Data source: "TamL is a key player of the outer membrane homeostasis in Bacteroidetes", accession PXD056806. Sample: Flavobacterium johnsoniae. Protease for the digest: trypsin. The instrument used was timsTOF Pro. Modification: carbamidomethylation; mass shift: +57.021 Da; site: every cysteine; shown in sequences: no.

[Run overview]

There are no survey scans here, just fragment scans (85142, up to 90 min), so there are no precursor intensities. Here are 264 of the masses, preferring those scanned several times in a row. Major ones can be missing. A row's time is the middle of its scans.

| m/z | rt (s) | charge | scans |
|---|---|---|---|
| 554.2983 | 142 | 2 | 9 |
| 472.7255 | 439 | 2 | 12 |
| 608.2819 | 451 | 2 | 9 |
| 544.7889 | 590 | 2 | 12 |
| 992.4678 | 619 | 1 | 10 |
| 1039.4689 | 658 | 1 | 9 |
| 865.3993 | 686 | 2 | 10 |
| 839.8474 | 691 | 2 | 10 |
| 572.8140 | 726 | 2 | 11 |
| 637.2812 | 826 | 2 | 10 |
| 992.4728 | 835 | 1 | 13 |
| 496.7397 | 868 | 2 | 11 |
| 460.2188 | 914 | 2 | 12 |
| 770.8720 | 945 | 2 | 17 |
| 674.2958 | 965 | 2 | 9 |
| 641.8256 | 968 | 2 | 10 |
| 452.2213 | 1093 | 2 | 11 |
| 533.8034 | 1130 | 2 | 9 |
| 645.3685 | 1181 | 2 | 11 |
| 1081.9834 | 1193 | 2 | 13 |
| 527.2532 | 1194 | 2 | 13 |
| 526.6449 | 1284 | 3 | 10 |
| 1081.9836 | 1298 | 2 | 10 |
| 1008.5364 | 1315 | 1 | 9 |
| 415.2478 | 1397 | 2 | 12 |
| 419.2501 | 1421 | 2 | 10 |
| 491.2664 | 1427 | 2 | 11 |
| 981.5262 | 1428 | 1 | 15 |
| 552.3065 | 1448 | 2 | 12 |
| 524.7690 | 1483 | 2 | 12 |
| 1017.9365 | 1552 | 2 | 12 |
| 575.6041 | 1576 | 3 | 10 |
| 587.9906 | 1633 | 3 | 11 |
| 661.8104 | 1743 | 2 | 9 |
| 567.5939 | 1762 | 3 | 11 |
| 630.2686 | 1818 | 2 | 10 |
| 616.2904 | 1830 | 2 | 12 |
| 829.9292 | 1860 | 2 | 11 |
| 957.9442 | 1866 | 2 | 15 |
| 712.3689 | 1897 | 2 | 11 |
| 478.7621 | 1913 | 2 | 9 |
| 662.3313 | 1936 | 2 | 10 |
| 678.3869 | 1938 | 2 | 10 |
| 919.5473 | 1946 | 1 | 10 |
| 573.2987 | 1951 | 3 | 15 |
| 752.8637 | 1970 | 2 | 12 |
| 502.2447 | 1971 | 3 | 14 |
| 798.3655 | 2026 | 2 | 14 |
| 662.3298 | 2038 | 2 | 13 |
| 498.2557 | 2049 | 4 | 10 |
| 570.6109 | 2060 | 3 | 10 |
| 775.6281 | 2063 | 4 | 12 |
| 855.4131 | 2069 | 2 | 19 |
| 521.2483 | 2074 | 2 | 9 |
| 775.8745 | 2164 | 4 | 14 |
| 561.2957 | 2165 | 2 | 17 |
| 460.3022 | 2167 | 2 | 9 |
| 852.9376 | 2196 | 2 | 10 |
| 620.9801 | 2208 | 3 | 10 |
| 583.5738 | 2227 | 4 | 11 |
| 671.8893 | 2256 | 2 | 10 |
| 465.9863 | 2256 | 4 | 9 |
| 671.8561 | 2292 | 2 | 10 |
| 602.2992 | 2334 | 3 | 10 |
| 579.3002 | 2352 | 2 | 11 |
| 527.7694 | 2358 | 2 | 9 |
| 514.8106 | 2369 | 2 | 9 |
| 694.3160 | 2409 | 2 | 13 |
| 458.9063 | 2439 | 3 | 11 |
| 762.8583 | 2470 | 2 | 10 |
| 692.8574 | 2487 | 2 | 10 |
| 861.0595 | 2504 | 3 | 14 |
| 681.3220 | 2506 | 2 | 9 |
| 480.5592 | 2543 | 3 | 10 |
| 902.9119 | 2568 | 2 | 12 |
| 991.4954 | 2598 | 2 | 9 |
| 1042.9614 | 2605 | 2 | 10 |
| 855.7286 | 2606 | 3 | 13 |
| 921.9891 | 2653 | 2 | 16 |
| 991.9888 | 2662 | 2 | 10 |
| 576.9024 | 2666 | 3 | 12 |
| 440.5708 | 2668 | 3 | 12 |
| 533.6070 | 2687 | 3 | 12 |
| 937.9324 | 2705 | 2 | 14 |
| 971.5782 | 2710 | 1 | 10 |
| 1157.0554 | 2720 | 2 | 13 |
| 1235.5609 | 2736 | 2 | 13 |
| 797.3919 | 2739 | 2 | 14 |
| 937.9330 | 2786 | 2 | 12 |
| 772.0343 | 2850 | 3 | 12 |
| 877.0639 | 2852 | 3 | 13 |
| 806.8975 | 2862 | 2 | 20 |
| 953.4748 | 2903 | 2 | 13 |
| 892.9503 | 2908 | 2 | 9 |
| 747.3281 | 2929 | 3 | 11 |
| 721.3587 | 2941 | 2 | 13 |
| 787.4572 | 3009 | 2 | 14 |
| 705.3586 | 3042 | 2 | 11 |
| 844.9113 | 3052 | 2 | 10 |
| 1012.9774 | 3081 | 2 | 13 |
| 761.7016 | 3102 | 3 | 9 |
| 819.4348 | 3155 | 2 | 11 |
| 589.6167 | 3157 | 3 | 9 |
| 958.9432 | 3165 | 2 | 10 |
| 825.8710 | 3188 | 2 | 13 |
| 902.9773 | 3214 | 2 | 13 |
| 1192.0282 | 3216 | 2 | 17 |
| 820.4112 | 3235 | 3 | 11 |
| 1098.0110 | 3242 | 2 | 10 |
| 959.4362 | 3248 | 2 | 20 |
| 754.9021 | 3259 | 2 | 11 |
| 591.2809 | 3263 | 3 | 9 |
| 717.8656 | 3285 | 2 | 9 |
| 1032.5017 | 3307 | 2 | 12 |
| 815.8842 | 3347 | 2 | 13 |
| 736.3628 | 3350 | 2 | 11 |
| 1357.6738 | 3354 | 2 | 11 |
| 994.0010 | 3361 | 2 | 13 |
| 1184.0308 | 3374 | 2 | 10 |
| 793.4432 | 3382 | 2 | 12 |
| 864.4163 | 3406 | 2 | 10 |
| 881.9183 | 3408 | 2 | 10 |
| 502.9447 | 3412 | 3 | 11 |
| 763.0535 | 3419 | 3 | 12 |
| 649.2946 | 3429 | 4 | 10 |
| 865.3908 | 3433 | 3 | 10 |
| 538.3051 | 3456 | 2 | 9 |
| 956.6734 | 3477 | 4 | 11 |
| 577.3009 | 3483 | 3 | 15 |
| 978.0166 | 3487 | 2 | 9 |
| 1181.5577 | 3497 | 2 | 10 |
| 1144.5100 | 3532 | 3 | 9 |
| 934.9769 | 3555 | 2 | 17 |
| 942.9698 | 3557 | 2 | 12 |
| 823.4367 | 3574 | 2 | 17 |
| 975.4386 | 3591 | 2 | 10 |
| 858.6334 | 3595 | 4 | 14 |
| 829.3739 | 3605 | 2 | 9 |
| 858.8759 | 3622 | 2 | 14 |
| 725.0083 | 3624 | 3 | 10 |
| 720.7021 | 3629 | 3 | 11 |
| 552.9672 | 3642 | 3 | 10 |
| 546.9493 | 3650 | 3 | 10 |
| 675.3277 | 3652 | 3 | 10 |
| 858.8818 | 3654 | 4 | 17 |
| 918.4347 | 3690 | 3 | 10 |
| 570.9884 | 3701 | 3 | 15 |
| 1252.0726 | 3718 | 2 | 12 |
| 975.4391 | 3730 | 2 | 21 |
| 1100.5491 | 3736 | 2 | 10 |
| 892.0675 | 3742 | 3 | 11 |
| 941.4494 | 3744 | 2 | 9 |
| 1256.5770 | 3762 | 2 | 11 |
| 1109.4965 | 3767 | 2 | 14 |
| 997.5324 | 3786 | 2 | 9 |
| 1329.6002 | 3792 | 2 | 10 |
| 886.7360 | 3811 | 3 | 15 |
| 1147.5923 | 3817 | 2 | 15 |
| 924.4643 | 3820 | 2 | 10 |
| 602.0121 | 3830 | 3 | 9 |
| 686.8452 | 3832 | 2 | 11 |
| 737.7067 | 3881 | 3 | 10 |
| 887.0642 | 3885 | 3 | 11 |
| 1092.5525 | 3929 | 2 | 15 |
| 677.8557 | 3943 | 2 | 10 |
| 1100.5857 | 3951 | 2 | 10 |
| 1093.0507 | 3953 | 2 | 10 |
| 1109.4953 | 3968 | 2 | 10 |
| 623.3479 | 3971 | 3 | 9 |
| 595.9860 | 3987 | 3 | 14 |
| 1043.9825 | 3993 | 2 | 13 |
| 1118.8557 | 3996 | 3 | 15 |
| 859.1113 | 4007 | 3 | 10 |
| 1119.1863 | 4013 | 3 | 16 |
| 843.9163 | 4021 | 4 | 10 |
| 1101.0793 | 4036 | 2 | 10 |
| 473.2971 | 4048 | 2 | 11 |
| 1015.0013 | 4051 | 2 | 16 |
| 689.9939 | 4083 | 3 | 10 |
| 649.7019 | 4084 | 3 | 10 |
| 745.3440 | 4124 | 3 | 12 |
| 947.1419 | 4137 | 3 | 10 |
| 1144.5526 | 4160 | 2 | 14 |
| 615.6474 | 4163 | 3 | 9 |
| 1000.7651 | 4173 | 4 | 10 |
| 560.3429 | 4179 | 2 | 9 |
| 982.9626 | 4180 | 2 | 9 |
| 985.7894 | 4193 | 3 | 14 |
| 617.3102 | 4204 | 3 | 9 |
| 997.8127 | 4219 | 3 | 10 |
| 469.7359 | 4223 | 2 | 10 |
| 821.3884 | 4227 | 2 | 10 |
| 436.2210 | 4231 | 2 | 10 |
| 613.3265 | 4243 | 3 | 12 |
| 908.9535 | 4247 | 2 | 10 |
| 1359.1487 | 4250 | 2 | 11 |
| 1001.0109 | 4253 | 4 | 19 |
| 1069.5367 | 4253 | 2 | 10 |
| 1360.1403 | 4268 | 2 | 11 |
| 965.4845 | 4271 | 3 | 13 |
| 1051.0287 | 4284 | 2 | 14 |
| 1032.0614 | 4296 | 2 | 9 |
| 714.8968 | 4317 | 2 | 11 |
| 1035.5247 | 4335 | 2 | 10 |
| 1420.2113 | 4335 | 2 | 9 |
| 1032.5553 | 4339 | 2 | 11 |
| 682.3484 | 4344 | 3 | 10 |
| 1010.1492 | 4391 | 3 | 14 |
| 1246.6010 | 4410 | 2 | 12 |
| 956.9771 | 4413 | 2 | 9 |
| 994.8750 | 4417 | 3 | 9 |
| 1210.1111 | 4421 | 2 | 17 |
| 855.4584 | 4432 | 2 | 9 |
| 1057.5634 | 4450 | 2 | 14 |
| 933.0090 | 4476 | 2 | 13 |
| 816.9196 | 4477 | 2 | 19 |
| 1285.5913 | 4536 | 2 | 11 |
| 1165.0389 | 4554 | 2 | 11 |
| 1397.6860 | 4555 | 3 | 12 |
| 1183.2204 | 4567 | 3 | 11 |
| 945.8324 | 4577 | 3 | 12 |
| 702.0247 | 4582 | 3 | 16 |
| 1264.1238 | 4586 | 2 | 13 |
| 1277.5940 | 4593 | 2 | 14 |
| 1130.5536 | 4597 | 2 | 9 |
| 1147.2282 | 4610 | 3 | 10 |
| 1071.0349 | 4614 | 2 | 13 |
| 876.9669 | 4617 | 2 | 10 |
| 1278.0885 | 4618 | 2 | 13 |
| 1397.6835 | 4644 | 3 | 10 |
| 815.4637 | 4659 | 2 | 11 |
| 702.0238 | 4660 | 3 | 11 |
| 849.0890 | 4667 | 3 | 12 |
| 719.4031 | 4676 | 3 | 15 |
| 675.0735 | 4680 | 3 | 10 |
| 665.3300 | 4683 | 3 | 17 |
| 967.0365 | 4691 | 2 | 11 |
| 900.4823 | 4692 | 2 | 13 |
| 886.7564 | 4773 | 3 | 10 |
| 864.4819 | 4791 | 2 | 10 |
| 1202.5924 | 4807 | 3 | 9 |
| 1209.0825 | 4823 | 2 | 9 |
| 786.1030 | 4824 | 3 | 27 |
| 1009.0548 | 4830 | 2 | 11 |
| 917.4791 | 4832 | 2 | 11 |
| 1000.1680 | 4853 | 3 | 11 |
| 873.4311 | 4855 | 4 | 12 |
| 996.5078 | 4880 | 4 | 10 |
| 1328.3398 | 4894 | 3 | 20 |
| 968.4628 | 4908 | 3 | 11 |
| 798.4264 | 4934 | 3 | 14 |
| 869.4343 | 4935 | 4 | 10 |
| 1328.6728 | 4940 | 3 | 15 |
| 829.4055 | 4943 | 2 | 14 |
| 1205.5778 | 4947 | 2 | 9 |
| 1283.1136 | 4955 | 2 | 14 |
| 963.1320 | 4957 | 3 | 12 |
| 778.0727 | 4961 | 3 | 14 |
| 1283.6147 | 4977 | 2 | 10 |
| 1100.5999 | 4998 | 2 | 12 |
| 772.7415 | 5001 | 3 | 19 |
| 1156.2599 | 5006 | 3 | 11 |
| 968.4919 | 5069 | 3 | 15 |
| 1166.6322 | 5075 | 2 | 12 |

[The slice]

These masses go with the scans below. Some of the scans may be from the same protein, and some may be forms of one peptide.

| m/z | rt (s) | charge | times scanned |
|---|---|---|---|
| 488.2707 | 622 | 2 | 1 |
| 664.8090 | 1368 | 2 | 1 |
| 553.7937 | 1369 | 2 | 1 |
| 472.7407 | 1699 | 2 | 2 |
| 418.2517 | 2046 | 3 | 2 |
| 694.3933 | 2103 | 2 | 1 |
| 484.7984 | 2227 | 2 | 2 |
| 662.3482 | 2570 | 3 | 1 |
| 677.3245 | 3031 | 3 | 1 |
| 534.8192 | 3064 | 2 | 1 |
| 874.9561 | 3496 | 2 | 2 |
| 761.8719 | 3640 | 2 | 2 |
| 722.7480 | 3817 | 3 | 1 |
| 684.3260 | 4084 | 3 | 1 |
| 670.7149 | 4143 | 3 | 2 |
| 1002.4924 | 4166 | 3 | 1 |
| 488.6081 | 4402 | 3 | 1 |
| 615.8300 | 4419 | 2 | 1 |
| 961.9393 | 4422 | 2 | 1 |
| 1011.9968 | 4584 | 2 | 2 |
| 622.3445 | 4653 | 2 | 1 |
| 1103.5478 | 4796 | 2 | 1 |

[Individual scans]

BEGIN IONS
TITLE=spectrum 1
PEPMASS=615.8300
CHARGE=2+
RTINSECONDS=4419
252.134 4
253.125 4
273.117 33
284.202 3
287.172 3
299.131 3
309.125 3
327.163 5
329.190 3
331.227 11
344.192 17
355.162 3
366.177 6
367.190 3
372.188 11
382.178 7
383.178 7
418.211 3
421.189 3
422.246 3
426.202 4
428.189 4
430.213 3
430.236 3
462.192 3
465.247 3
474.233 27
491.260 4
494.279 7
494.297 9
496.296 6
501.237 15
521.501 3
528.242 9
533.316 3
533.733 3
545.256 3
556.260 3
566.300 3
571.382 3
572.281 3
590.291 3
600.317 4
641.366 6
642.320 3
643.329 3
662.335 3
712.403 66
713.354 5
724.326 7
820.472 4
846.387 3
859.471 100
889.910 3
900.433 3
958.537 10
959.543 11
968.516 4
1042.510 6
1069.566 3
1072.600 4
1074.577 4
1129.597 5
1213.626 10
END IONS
Assignment: TGNVFAFYLAK
P(correct): 99%
From: alpha-L-fucosidase (Fjoh_2040, A5FIA5)
Peak labels:
273.117,b3
331.227,y3
344.192,a4
355.162,b4-NH3
372.188,b4
382.178,int AFY
418.211,int GNVF
430.236,y7^2
465.247,int VFAF
494.297,y4
501.237,b5-H2O
572.281,b6-H2O
590.291,b6
641.366,y5
712.403,y6
859.471,y7
900.433,b8
958.537,y8
959.543,y8 13C
1129.597,y10

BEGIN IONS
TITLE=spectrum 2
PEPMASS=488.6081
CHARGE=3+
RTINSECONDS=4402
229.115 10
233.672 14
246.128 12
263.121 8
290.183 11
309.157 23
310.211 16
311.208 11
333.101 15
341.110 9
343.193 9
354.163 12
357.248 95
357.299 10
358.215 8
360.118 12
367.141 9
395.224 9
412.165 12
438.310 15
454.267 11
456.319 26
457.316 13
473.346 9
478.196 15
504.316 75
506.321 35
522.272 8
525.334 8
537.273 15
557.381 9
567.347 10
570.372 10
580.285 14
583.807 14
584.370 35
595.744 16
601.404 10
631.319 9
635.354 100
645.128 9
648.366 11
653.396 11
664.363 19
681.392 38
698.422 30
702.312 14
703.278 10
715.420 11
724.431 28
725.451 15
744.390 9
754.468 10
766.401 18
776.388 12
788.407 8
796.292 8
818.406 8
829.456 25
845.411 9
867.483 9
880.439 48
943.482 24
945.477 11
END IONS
Assignment: KLTLQNMMFPLK
P(correct): 99%
From: UDP-N-acetylglucosamine--N-acetylmuramyl-(pentapeptide) pyrophosphoryl-undecaprenol N-acetylglucosamine transferase (murG, A5FIY3)
Peak labels:
357.248,y3
438.310,b4-H2O
456.319,b4
504.316,y4
567.347,b5-NH3
584.370,b5
635.354,y5
681.392,b6-NH3
698.422,b6
766.401,y6
829.456,b7
880.439,y7
943.482,b8-NH3

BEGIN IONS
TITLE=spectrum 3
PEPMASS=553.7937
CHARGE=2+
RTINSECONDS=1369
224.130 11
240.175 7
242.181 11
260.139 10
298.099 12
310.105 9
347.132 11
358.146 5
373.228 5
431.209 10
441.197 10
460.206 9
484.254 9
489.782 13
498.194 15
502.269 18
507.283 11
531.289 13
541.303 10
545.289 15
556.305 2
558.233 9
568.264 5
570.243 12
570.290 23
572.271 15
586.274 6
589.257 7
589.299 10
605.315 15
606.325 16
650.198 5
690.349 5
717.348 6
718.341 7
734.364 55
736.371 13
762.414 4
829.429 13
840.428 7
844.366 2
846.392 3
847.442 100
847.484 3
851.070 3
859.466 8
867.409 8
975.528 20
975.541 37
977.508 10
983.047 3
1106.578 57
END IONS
Assignment: MKIESEIEK
P(correct): 99%
From: DUF58 domain-containing protein (Fjoh_1349, A5FK90)
Peak labels:
260.139,b2
373.228,b3
484.254,b4-H2O
502.269,b4
572.271,b5-NH3
589.299,b5
605.315,y5
690.349,a6
718.341,b6
734.364,y6
829.429,y7-H2O
847.442,y7
975.541,y8
1106.578,precursor

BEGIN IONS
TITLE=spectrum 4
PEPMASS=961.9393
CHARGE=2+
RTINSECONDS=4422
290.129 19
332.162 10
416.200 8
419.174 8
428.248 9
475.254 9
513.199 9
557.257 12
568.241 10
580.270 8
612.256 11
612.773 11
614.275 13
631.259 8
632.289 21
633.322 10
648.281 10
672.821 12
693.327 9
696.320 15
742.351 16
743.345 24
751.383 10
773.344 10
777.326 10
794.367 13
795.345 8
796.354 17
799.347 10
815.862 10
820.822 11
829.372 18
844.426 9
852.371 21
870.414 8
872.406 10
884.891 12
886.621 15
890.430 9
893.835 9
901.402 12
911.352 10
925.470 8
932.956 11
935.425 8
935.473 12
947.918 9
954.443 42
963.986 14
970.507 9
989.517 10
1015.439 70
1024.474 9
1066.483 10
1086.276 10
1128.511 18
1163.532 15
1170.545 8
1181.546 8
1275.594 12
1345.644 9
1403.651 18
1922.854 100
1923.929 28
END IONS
Assignment: TDTTTQFIDASGEDFFK
P(correct): 90%
From: site-specific DNA-methyltransferase (adenine-specific) (Fjoh_4393, A5FBM8)
Peak labels:
290.129,a3
419.174,b4
631.259,b6-NH3
648.281,b6
693.327,y12-H2O^2
742.351,y6
777.326,b7-H2O
794.367,y14-H2O^2
795.345,b7
829.372,y7
890.430,b8-H2O
1015.439,y9
1128.511,y10
1163.532,b11-H2O
1181.546,b11
1275.594,y11
1403.651,y12
1922.854,precursor

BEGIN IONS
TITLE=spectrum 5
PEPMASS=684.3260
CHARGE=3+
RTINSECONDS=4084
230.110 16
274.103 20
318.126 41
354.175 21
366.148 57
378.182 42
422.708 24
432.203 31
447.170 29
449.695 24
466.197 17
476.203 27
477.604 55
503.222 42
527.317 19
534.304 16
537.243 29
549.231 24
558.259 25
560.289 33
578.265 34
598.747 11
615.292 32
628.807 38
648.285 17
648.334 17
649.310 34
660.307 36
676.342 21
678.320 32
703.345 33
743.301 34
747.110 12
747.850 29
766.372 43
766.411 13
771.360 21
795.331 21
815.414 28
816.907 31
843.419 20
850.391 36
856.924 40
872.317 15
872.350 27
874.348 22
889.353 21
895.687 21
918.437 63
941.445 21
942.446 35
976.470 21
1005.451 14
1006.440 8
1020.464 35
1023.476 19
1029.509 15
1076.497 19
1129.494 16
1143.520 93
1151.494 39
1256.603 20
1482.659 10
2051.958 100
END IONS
Against scan 4, this peptide measures about 128.09 Da heavier. Shared peaks include scan 4's b6. Shifted by that mass: scan 4's y9 to 1143.520 (y10 here), y10 to 1256.603 (y11 here).
Assignment: TDTTTQFIDASGEDFFKK
P(correct): 90%
From: site-specific DNA-methyltransferase (adenine-specific) (Fjoh_4393, A5FBM8)
Peak labels:
274.103,int DAS
318.126,b3
628.807,y11^2
648.285,b6
678.320,precursor-H2O^3
766.372,y13^2
816.907,y14^2
1005.451,b9-H2O
1006.440,b9-NH3
1023.476,b9
1076.497,b10-H2O
1143.520,y10
1256.603,y11

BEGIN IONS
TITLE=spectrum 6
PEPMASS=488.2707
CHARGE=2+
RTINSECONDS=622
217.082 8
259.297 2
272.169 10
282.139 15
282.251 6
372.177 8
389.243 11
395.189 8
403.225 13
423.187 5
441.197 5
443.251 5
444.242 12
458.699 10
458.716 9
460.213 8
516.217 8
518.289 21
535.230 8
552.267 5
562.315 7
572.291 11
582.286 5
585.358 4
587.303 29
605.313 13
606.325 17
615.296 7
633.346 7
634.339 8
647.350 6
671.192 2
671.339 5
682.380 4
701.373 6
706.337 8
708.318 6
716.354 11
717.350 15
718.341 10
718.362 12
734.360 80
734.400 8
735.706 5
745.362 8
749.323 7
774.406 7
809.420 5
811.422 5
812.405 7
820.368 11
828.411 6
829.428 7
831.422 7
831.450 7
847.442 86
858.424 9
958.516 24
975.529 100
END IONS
Relative to scan 3, this peptide measures about 131.05 Da lighter. Shared peaks include that scan's y5, y6 and y7. Shifted by that mass: scan 3's b6 to 587.303 (b5 here).
Assignment: KIESEIEK
P(correct): 99%
From: DUF58 domain-containing protein (Fjoh_1349, A5FK90)
Peak labels:
372.177,int EIE
389.243,y3
518.289,y4
587.303,b5
605.313,y5
682.380,b6-H2O
716.354,y6-H2O
734.360,y6
811.422,b7-H2O
812.405,b7-NH3
829.428,b7
847.442,y7

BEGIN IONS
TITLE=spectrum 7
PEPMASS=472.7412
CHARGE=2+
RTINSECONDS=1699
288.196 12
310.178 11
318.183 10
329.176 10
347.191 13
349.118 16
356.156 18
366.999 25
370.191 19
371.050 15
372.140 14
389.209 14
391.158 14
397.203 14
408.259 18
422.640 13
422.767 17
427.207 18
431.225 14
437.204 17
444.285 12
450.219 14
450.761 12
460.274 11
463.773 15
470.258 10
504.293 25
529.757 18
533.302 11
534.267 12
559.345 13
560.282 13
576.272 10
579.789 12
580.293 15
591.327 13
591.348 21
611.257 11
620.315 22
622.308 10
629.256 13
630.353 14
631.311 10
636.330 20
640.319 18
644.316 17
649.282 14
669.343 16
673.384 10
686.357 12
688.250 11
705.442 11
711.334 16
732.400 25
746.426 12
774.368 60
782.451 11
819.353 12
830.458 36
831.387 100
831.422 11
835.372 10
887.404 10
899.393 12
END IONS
Assignment: LGDVYSYK
P(correct): 98%
From: Iron complex outermembrane recepter protein (SAMN05444388_10784, A0A1M5QLZ0)
Peak labels:
310.178,y2
397.203,y3
560.282,y4
774.368,y6
831.387,y7

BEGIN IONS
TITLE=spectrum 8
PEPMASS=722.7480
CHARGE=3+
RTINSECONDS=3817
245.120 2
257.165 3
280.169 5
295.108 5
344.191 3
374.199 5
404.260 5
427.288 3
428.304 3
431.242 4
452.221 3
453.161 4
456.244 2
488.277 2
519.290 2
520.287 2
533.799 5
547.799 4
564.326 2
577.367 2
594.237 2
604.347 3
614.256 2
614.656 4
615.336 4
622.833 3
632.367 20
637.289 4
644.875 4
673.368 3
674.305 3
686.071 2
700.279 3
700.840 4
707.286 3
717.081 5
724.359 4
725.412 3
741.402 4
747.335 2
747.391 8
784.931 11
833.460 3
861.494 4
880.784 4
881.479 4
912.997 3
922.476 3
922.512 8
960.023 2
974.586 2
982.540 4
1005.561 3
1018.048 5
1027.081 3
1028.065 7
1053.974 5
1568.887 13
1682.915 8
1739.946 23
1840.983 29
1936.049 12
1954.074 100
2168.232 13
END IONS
Assignment: IVLTGNPVRQDLIDIDTKR
P(correct): 99%
From: UDP-N-acetylglucosamine--N-acetylmuramyl-(pentapeptide) pyrophosphoryl-undecaprenol N-acetylglucosamine transferase (murG, A5FIY3)
Peak labels:
374.199,y6^2
404.260,y3
427.288,b4
519.290,y4
615.336,y5-NH3
632.367,y5
644.875,b12-H2O^2
717.081,precursor-NH3^3
747.391,y6
784.931,y13^2
833.460,y14-NH3^2
1027.081,y18^2
1568.887,y13
1682.915,y14
1739.946,y15
1840.983,y16
1936.049,y17-H2O
1954.074,y17

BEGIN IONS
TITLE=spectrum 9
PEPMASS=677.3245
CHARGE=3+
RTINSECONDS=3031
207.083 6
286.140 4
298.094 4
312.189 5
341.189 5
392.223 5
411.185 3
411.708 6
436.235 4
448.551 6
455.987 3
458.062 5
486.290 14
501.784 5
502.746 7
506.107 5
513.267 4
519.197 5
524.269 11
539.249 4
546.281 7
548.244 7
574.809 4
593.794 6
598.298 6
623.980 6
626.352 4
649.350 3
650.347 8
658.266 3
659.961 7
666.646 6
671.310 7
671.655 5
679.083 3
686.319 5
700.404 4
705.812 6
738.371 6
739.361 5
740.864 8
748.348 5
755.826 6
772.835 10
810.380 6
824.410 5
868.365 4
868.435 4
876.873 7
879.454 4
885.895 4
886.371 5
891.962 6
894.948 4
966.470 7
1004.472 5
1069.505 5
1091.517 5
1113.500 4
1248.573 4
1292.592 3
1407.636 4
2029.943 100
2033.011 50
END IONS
Assignment: CHLIVDNSSSMHYPELK
P(correct): 99%
From: DUF58 domain-containing protein (Fjoh_1349, A5FK90)
Peak labels:
298.094,b2
411.185,b3
486.290,y4
502.746,y8^2
524.269,b4
548.244,b10-H2O^2
623.980,y16^3
649.350,y5
671.310,precursor-H2O^3
671.655,precursor-NH3^3
738.371,b6
772.835,b13^2
810.380,y14^2
876.873,b15-H2O^2
885.895,b15^2
1004.472,y8
1091.517,y9
1113.500,b10
1292.592,y11
1407.636,y12
2029.943,precursor

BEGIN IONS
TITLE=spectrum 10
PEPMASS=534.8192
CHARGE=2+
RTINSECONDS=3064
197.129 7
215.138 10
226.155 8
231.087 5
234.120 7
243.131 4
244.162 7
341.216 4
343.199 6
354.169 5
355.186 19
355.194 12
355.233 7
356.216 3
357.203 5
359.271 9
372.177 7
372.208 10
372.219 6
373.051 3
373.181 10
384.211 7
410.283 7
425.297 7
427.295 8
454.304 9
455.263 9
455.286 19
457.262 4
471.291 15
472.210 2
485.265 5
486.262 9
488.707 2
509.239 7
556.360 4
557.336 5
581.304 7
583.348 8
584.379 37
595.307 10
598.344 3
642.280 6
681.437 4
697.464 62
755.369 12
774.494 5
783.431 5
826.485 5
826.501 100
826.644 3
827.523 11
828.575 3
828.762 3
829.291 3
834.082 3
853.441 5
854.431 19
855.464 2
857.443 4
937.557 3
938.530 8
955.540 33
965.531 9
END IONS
Assignment: LEELLVQPK
P(correct): 99%
From: DUF58 domain-containing protein (Fjoh_1349, A5FK90)
Peak labels:
215.138,a2
226.155,y2-H2O
243.131,b2
244.162,y2
341.216,int LVQ
354.169,b3-H2O
355.194,y3-NH3
356.216,int ELL
372.177,b3
372.219,y3
454.304,int LLVQ
455.286,int ELLV
457.262,a4
471.291,y4
485.265,b4
584.379,y5
598.344,b5
697.464,y6
826.501,y7
938.530,y8-NH3
955.540,y8

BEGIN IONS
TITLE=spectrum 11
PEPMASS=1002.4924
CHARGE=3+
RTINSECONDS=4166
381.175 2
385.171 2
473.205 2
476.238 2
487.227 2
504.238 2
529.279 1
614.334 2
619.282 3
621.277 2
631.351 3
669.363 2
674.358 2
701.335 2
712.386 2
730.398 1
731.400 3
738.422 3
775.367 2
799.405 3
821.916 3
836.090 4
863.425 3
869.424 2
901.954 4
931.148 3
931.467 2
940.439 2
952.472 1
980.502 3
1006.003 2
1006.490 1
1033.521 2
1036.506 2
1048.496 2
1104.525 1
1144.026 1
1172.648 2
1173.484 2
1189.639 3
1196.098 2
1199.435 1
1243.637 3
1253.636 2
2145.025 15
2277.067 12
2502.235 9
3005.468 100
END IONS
Assignment: TDSTVLLMGETGTGKEVFAQAIHENSNR
P(correct): 90%
From: a variant or close relative of Sigma-54-dependent Fis family transcriptional regulator (BKM63_11045, A0A1J7BU88)
Peak labels:
473.205,y4-NH3
476.238,a5
504.238,b5
619.282,y5
712.386,b7-H2O
730.398,b7
821.916,y14^2
869.424,y7
1033.521,b20^2
2145.025,y20
2502.235,y23
3005.468,precursor

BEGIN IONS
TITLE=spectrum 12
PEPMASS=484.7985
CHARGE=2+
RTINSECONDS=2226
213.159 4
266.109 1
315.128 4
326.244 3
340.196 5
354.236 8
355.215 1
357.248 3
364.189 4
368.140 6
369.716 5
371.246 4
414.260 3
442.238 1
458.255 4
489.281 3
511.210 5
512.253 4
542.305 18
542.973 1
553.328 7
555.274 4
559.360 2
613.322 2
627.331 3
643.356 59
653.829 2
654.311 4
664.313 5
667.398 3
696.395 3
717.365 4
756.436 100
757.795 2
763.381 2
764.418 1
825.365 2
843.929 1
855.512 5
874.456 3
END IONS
Compared with scan 8, this peptide measures about 1197.64 Da lighter. Shifted by that mass: scan 8's y13 to 371.246 (y3 here), y15 to 542.305 (y5 here), y16 to 643.356 (y6 here), y17 to 756.436 (y7 here).
Assignment: IVLTGNPVR
P(correct): 99%
From: UDP-N-acetylglucosamine--N-acetylmuramyl-(pentapeptide) pyrophosphoryl-undecaprenol N-acetylglucosamine transferase (murG, A5FIY3)
Peak labels:
213.159,b2
326.244,b3
369.716,y7-H2O^2
371.246,y3
542.305,y5
643.356,y6
756.436,y7
855.512,y8

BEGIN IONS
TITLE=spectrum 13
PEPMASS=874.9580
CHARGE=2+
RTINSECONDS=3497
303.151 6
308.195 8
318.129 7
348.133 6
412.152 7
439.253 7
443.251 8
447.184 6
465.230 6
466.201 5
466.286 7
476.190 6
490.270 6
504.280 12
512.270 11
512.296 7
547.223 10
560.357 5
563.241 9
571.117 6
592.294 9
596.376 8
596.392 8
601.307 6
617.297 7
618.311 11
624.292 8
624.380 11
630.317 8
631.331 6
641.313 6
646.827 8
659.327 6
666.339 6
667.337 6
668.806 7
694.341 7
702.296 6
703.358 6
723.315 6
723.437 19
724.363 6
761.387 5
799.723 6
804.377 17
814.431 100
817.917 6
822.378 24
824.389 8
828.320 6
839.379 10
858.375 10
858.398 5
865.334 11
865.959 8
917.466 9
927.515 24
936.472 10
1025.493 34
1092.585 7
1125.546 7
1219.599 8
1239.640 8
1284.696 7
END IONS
Assignment: VLETSEYIPVGDTTPK
P(correct): 90%
From: Sigma-54-dependent Fis family transcriptional regulator (BKM63_11045, A0A1J7BU88)
Peak labels:
318.129,int ETS
443.251,b4
512.270,b5-H2O
601.307,y11-H2O^2
618.311,y6
631.331,a6
641.313,b6-H2O
659.327,b6
804.377,b7-H2O
814.431,y8
822.378,b7
865.959,precursor-H2O^2
917.466,b8-H2O
927.515,y9

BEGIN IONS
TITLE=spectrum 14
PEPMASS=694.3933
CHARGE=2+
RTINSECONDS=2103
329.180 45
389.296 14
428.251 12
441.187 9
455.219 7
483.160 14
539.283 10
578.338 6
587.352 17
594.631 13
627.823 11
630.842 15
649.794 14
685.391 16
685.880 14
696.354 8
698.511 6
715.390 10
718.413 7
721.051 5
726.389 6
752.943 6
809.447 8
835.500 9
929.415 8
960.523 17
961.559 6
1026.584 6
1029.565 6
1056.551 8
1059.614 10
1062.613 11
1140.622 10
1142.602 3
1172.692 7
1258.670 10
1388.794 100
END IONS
Assignment: TNIVELNKEVTK
P(correct): 90%
From: site-specific DNA-methyltransferase (adenine-specific) (Fjoh_4393, A5FBM8)
Peak labels:
329.180,b3
428.251,b4
539.283,b5-H2O
578.338,y10-NH3^2
685.391,precursor-H2O^2
685.880,precursor-NH3^2
718.413,y6
960.523,y8
1059.614,y9
1140.622,b10
1172.692,y10

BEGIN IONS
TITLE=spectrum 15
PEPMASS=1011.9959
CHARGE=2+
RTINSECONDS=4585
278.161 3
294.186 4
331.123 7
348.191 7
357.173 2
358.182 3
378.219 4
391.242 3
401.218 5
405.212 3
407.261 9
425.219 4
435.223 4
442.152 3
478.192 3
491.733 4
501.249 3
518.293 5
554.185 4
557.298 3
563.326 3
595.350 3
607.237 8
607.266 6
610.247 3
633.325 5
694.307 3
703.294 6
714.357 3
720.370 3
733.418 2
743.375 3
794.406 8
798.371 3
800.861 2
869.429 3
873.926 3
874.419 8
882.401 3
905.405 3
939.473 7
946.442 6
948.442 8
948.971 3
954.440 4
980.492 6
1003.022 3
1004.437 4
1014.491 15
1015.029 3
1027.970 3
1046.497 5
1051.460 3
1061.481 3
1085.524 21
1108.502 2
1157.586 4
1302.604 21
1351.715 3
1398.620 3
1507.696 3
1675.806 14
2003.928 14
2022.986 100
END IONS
Assignment: YIALGDSFAAGYSDNALFK
P(correct): 99%
From: Hypothetical lipoprotein (Fjoh_0820, A5FLS2)
Peak labels:
294.186,y2
348.191,b3
407.261,y3
518.293,b5
633.325,b6
720.370,b7
794.406,y7
873.926,y17^2
939.473,y8-H2O
1014.491,y9
1085.524,y10
1675.806,y16
2022.986,precursor

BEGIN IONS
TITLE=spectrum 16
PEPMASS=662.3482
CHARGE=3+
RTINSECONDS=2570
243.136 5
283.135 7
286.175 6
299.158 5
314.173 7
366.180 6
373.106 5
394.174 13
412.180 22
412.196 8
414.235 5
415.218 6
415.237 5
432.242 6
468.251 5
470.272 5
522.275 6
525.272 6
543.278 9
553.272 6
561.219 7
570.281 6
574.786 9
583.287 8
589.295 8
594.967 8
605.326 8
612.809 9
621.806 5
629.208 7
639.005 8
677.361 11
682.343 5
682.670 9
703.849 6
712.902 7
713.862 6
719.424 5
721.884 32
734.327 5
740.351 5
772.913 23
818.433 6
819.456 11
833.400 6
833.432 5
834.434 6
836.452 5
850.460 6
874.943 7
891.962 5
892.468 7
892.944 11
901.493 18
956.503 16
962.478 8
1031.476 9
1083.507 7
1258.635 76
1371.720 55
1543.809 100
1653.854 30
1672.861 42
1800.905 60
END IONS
Assignment: AIEQTAISQSHTLSINSGK
P(correct): 99%
From: Iron complex outermembrane recepter protein (SAMN05444388_10784, A0A1M5QLZ0)
Peak labels:
243.136,int IE
286.175,a3
314.173,b3
414.235,int QTAI
522.275,y10^2
525.272,b5-H2O
543.278,b5
574.786,b11-H2O^2
605.326,y6
677.361,y13-H2O^2
682.343,b13-NH3^2
721.884,y14^2
819.456,y8
891.962,y17-H2O^2
892.468,y17-H2O^2 13C
956.503,y9
1258.635,y12
1371.720,y13
1543.809,y15
1653.854,y16-H2O
1800.905,y17

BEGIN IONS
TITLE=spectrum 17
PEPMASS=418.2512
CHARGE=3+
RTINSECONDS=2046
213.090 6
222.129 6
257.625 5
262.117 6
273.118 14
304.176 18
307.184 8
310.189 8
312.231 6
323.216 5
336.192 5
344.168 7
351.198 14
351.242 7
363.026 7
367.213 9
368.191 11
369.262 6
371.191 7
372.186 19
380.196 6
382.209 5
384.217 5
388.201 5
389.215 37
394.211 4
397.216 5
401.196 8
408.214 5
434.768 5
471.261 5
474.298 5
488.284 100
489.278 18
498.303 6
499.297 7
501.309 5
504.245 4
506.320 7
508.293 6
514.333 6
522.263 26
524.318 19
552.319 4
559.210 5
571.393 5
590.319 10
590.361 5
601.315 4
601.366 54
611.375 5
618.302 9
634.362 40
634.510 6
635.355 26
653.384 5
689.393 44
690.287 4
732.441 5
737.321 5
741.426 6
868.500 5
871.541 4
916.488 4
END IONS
Assignment: QKQPGLIVVDR
P(correct): 90%
From: alpha-L-fucosidase (Fjoh_2040, A5FIA5)
Peak labels:
273.118,y2-NH3
367.213,b3-H2O
368.191,b3-NH3
372.186,y3-NH3
389.215,y3
434.768,y8^2
471.261,y4-NH3
488.284,y4
522.263,b5-NH3
601.366,y5
634.362,b6-H2O
635.355,b6-NH3

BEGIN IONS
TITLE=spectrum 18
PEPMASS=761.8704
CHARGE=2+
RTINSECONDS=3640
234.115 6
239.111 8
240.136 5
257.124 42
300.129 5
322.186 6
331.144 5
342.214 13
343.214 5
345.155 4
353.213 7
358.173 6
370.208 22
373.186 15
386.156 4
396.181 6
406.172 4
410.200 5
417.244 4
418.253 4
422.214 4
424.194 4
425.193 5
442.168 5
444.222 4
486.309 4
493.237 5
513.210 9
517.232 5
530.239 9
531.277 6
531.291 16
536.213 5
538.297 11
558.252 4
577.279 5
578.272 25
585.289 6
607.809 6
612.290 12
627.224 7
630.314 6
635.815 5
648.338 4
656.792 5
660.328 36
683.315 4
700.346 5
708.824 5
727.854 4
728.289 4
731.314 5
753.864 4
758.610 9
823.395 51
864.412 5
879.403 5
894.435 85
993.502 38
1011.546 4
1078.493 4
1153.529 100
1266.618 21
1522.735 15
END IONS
Assignment: ANAICVAYENLER
P(correct): 99%
From: UDP-N-acetylglucosamine--N-acetylmuramyl-(pentapeptide) pyrophosphoryl-undecaprenol N-acetylglucosamine transferase (murG, A5FIY3)
Peak labels:
239.111,b3-H2O
257.124,b3
331.144,int CVA
342.214,a4
370.208,b4
417.244,y3
513.210,b5-NH3
530.239,b5
531.291,y4
660.328,y5
683.315,b7-NH3
700.346,b7
823.395,y6
894.435,y7
993.502,y8
1153.529,y9
1266.618,y10
1522.735,precursor

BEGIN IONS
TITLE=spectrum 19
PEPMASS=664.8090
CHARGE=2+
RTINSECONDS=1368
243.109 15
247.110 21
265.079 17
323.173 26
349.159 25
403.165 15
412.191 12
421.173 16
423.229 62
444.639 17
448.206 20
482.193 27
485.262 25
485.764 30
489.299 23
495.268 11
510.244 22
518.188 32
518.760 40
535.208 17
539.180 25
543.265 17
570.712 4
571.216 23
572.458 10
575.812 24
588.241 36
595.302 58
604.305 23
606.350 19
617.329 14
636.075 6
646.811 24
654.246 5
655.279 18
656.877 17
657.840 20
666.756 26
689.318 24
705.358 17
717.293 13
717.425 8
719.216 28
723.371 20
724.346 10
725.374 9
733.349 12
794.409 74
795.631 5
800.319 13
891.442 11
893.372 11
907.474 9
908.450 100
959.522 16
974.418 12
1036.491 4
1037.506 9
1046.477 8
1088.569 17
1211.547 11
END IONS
Assignment: EYQNAQTAFEK
P(correct): 99%
From: Tetratricopeptide repeat-containing protein (SAMN05444388_101881, A0A1M6PWM6)
Peak labels:
243.109,int QN
403.165,b3-H2O
421.173,b3
423.229,y3
510.244,y9-NH3^2
518.188,b4-NH3
518.760,y9^2
535.208,b4
588.241,b5-H2O
595.302,y5
705.358,y6-H2O
717.293,b6-NH3
723.371,y6
794.409,y7
908.450,y8
1036.491,y9

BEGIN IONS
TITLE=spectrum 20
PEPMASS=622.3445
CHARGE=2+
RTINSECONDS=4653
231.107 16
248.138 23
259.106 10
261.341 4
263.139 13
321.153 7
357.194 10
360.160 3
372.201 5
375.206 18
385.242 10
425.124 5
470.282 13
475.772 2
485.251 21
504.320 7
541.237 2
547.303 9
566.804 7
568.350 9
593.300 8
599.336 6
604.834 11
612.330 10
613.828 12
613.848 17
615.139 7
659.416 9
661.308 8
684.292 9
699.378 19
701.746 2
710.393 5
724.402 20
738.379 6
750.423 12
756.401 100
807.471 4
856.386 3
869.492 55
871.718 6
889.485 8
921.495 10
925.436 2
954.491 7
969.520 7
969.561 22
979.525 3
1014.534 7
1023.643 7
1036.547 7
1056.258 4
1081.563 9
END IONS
Assignment: QFVLGTLFYR
P(correct): 90%
From: site-specific DNA-methyltransferase (adenine-specific) (Fjoh_4393, A5FBM8)
Peak labels:
248.138,a2
259.106,b2-NH3
321.153,y2-NH3
357.194,b3-H2O
375.206,b3
385.242,int LGTL
470.282,b4-H2O
475.772,y8-H2O^2
485.251,y3
613.828,precursor-NH3^2
699.378,y5
738.379,y6-H2O
756.401,y6
869.492,y7
889.485,b8-NH3

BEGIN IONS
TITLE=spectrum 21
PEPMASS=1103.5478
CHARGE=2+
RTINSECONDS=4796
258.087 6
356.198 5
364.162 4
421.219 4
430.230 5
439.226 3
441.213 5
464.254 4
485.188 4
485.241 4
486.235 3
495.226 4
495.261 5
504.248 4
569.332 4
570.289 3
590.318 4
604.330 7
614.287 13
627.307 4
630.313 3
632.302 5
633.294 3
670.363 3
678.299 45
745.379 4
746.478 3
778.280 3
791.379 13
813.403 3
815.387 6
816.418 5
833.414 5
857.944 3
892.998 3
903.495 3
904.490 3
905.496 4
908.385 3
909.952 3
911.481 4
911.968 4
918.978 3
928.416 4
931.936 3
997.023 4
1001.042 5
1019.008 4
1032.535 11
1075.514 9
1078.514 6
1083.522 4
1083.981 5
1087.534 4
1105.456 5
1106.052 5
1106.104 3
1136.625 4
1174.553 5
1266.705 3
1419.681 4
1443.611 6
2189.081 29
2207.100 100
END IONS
Assignment: ELQNFLSQDVQIIWQCGK
P(correct): 90%
From: UDP-N-acetylglucosamine--N-acetylmuramyl-(pentapeptide) pyrophosphoryl-undecaprenol N-acetylglucosamine transferase (murG, A5FIY3)
Peak labels:
364.162,y3
485.241,b4
614.287,b5-H2O
632.302,b5
678.299,y5
745.379,b6
791.379,y6
815.387,b7-NH3
909.952,y15-NH3^2
1032.535,y8
1075.514,b9
1174.553,b10

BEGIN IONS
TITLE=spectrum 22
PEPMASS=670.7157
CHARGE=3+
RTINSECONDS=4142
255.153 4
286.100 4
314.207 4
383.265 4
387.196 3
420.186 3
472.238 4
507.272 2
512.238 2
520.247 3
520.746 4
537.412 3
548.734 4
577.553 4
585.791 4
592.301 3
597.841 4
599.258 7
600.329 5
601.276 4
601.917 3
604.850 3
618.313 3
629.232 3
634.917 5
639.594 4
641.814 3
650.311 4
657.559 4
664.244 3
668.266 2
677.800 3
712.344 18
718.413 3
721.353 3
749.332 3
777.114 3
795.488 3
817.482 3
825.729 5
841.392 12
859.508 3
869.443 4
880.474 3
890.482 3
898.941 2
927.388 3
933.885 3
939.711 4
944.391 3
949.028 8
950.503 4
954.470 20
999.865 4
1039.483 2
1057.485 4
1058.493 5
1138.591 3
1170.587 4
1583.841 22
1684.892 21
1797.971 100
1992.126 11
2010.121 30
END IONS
Relative to scan 8, the neutral mass is about 156.10 Da lighter. Moved by the same mass, divided by the ion's charge: that scan's y15 to 1583.841 (y14 here), y16 to 1684.892 (y15 here), y17 to 1797.971 (y16 here), y18^2 to 949.028 (y17^2 here).
Assignment: IVLTGNPVRQDLIDIDTK
P(correct): 90%
From: UDP-N-acetylglucosamine--N-acetylmuramyl-(pentapeptide) pyrophosphoryl-undecaprenol N-acetylglucosamine transferase (murG, A5FIY3)
Peak labels:
314.207,int VLT
600.329,y10-NH3^2
817.482,y7
890.482,y16-H2O^2
949.028,y17^2
1583.841,y14
1684.892,y15
1797.971,y16
2010.121,precursor

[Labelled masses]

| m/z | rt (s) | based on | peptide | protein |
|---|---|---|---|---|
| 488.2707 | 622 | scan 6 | KIESEIEK | DUF58 domain-containing protein (A5FK90) |
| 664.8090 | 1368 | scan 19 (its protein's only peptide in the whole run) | EYQNAQTAFEK | Tetratricopeptide repeat-containing protein (A0A1M6PWM6) (rests on one peptide) |
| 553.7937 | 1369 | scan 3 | MKIESEIEK | DUF58 domain-containing protein (A5FK90) |
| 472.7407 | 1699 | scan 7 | LGDVYSYK | Iron complex outermembrane recepter protein (A0A1M5QLZ0) |
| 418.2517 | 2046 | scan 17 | QKQPGLIVVDR | alpha-L-fucosidase (A5FIA5) |
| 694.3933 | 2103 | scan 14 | TNIVELNKEVTK | site-specific DNA-methyltransferase (adenine-specific) (A5FBM8) |
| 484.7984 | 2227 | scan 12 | IVLTGNPVR | murG |
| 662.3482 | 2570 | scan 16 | AIEQTAISQSHTLSINSGK | Iron complex outermembrane recepter protein (A0A1M5QLZ0) |
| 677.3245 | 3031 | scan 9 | CHLIVDNSSSMHYPELK | DUF58 domain-containing protein (A5FK90) |
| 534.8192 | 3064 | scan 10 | LEELLVQPK | DUF58 domain-containing protein (A5FK90) |
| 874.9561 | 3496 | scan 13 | VLETSEYIPVGDTTPK | Sigma-54-dependent Fis family transcriptional regulator (A0A1J7BU88) |
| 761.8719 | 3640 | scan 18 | ANAICVAYENLER | murG |
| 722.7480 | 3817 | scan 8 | IVLTGNPVRQDLIDIDTKR | murG |
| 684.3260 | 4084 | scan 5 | TDTTTQFIDASGEDFFKK | site-specific DNA-methyltransferase (adenine-specific) (A5FBM8) |
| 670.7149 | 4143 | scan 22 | IVLTGNPVRQDLIDIDTK | murG |
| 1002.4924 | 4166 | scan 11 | TDSTVLLMGETGTGKEVFAQAIHENSNR | a variant or close relative of Sigma-54-dependent Fis family transcriptional regulator (A0A1J7BU88) |
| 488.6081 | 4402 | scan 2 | KLTLQNMMFPLK | murG |
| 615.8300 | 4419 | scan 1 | TGNVFAFYLAK | alpha-L-fucosidase (A5FIA5) |
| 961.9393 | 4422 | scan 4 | TDTTTQFIDASGEDFFK | site-specific DNA-methyltransferase (adenine-specific) (A5FBM8) |
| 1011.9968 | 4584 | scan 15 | YIALGDSFAAGYSDNALFK | Hypothetical lipoprotein (A5FLS2) |
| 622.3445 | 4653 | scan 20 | QFVLGTLFYR | site-specific DNA-methyltransferase (adenine-specific) (A5FBM8) |
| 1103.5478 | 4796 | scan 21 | ELQNFLSQDVQIIWQCGK | murG |

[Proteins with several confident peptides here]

- Scans 1 and 17: 2 peptides of alpha-L-fucosidase (Fjoh_2040, A5FIA5). These scans cover residues 288-298 and 416-426 of its 494 residues.
- Scans 2, 8, 12, 18, 21 and 22: 6 peptides of UDP-N-acetylglucosamine--N-acetylmuramyl-(pentapeptide) pyrophosphoryl-undecaprenol N-acetylglucosamine transferase (murG, A5FIY3). These scans cover residues 68-79, 141-153, 160-178 and 213-230 of its 361 residues.
- Scans 3, 6, 9 and 10: 4 peptides of DUF58 domain-containing protein (Fjoh_1349, A5FK90). These scans cover residues 1-9, 82-98 and 158-166 of its 308 residues.
- Scans 4, 5, 14 and 20: 4 peptides of site-specific DNA-methyltransferase (adenine-specific) (Fjoh_4393, A5FBM8). These scans cover residues 32-41, 407-424 and 483-494 of its 515 residues.
- Scans 7 and 16: 2 peptides of Iron complex outermembrane recepter protein (SAMN05444388_10784, A0A1M5QLZ0). These scans cover residues 298-316 and 541-548 of its 1005 residues.
- Scans 11 and 13: 2 peptides of Sigma-54-dependent Fis family transcriptional regulator (BKM63_11045, A0A1J7BU88) or of its close relatives.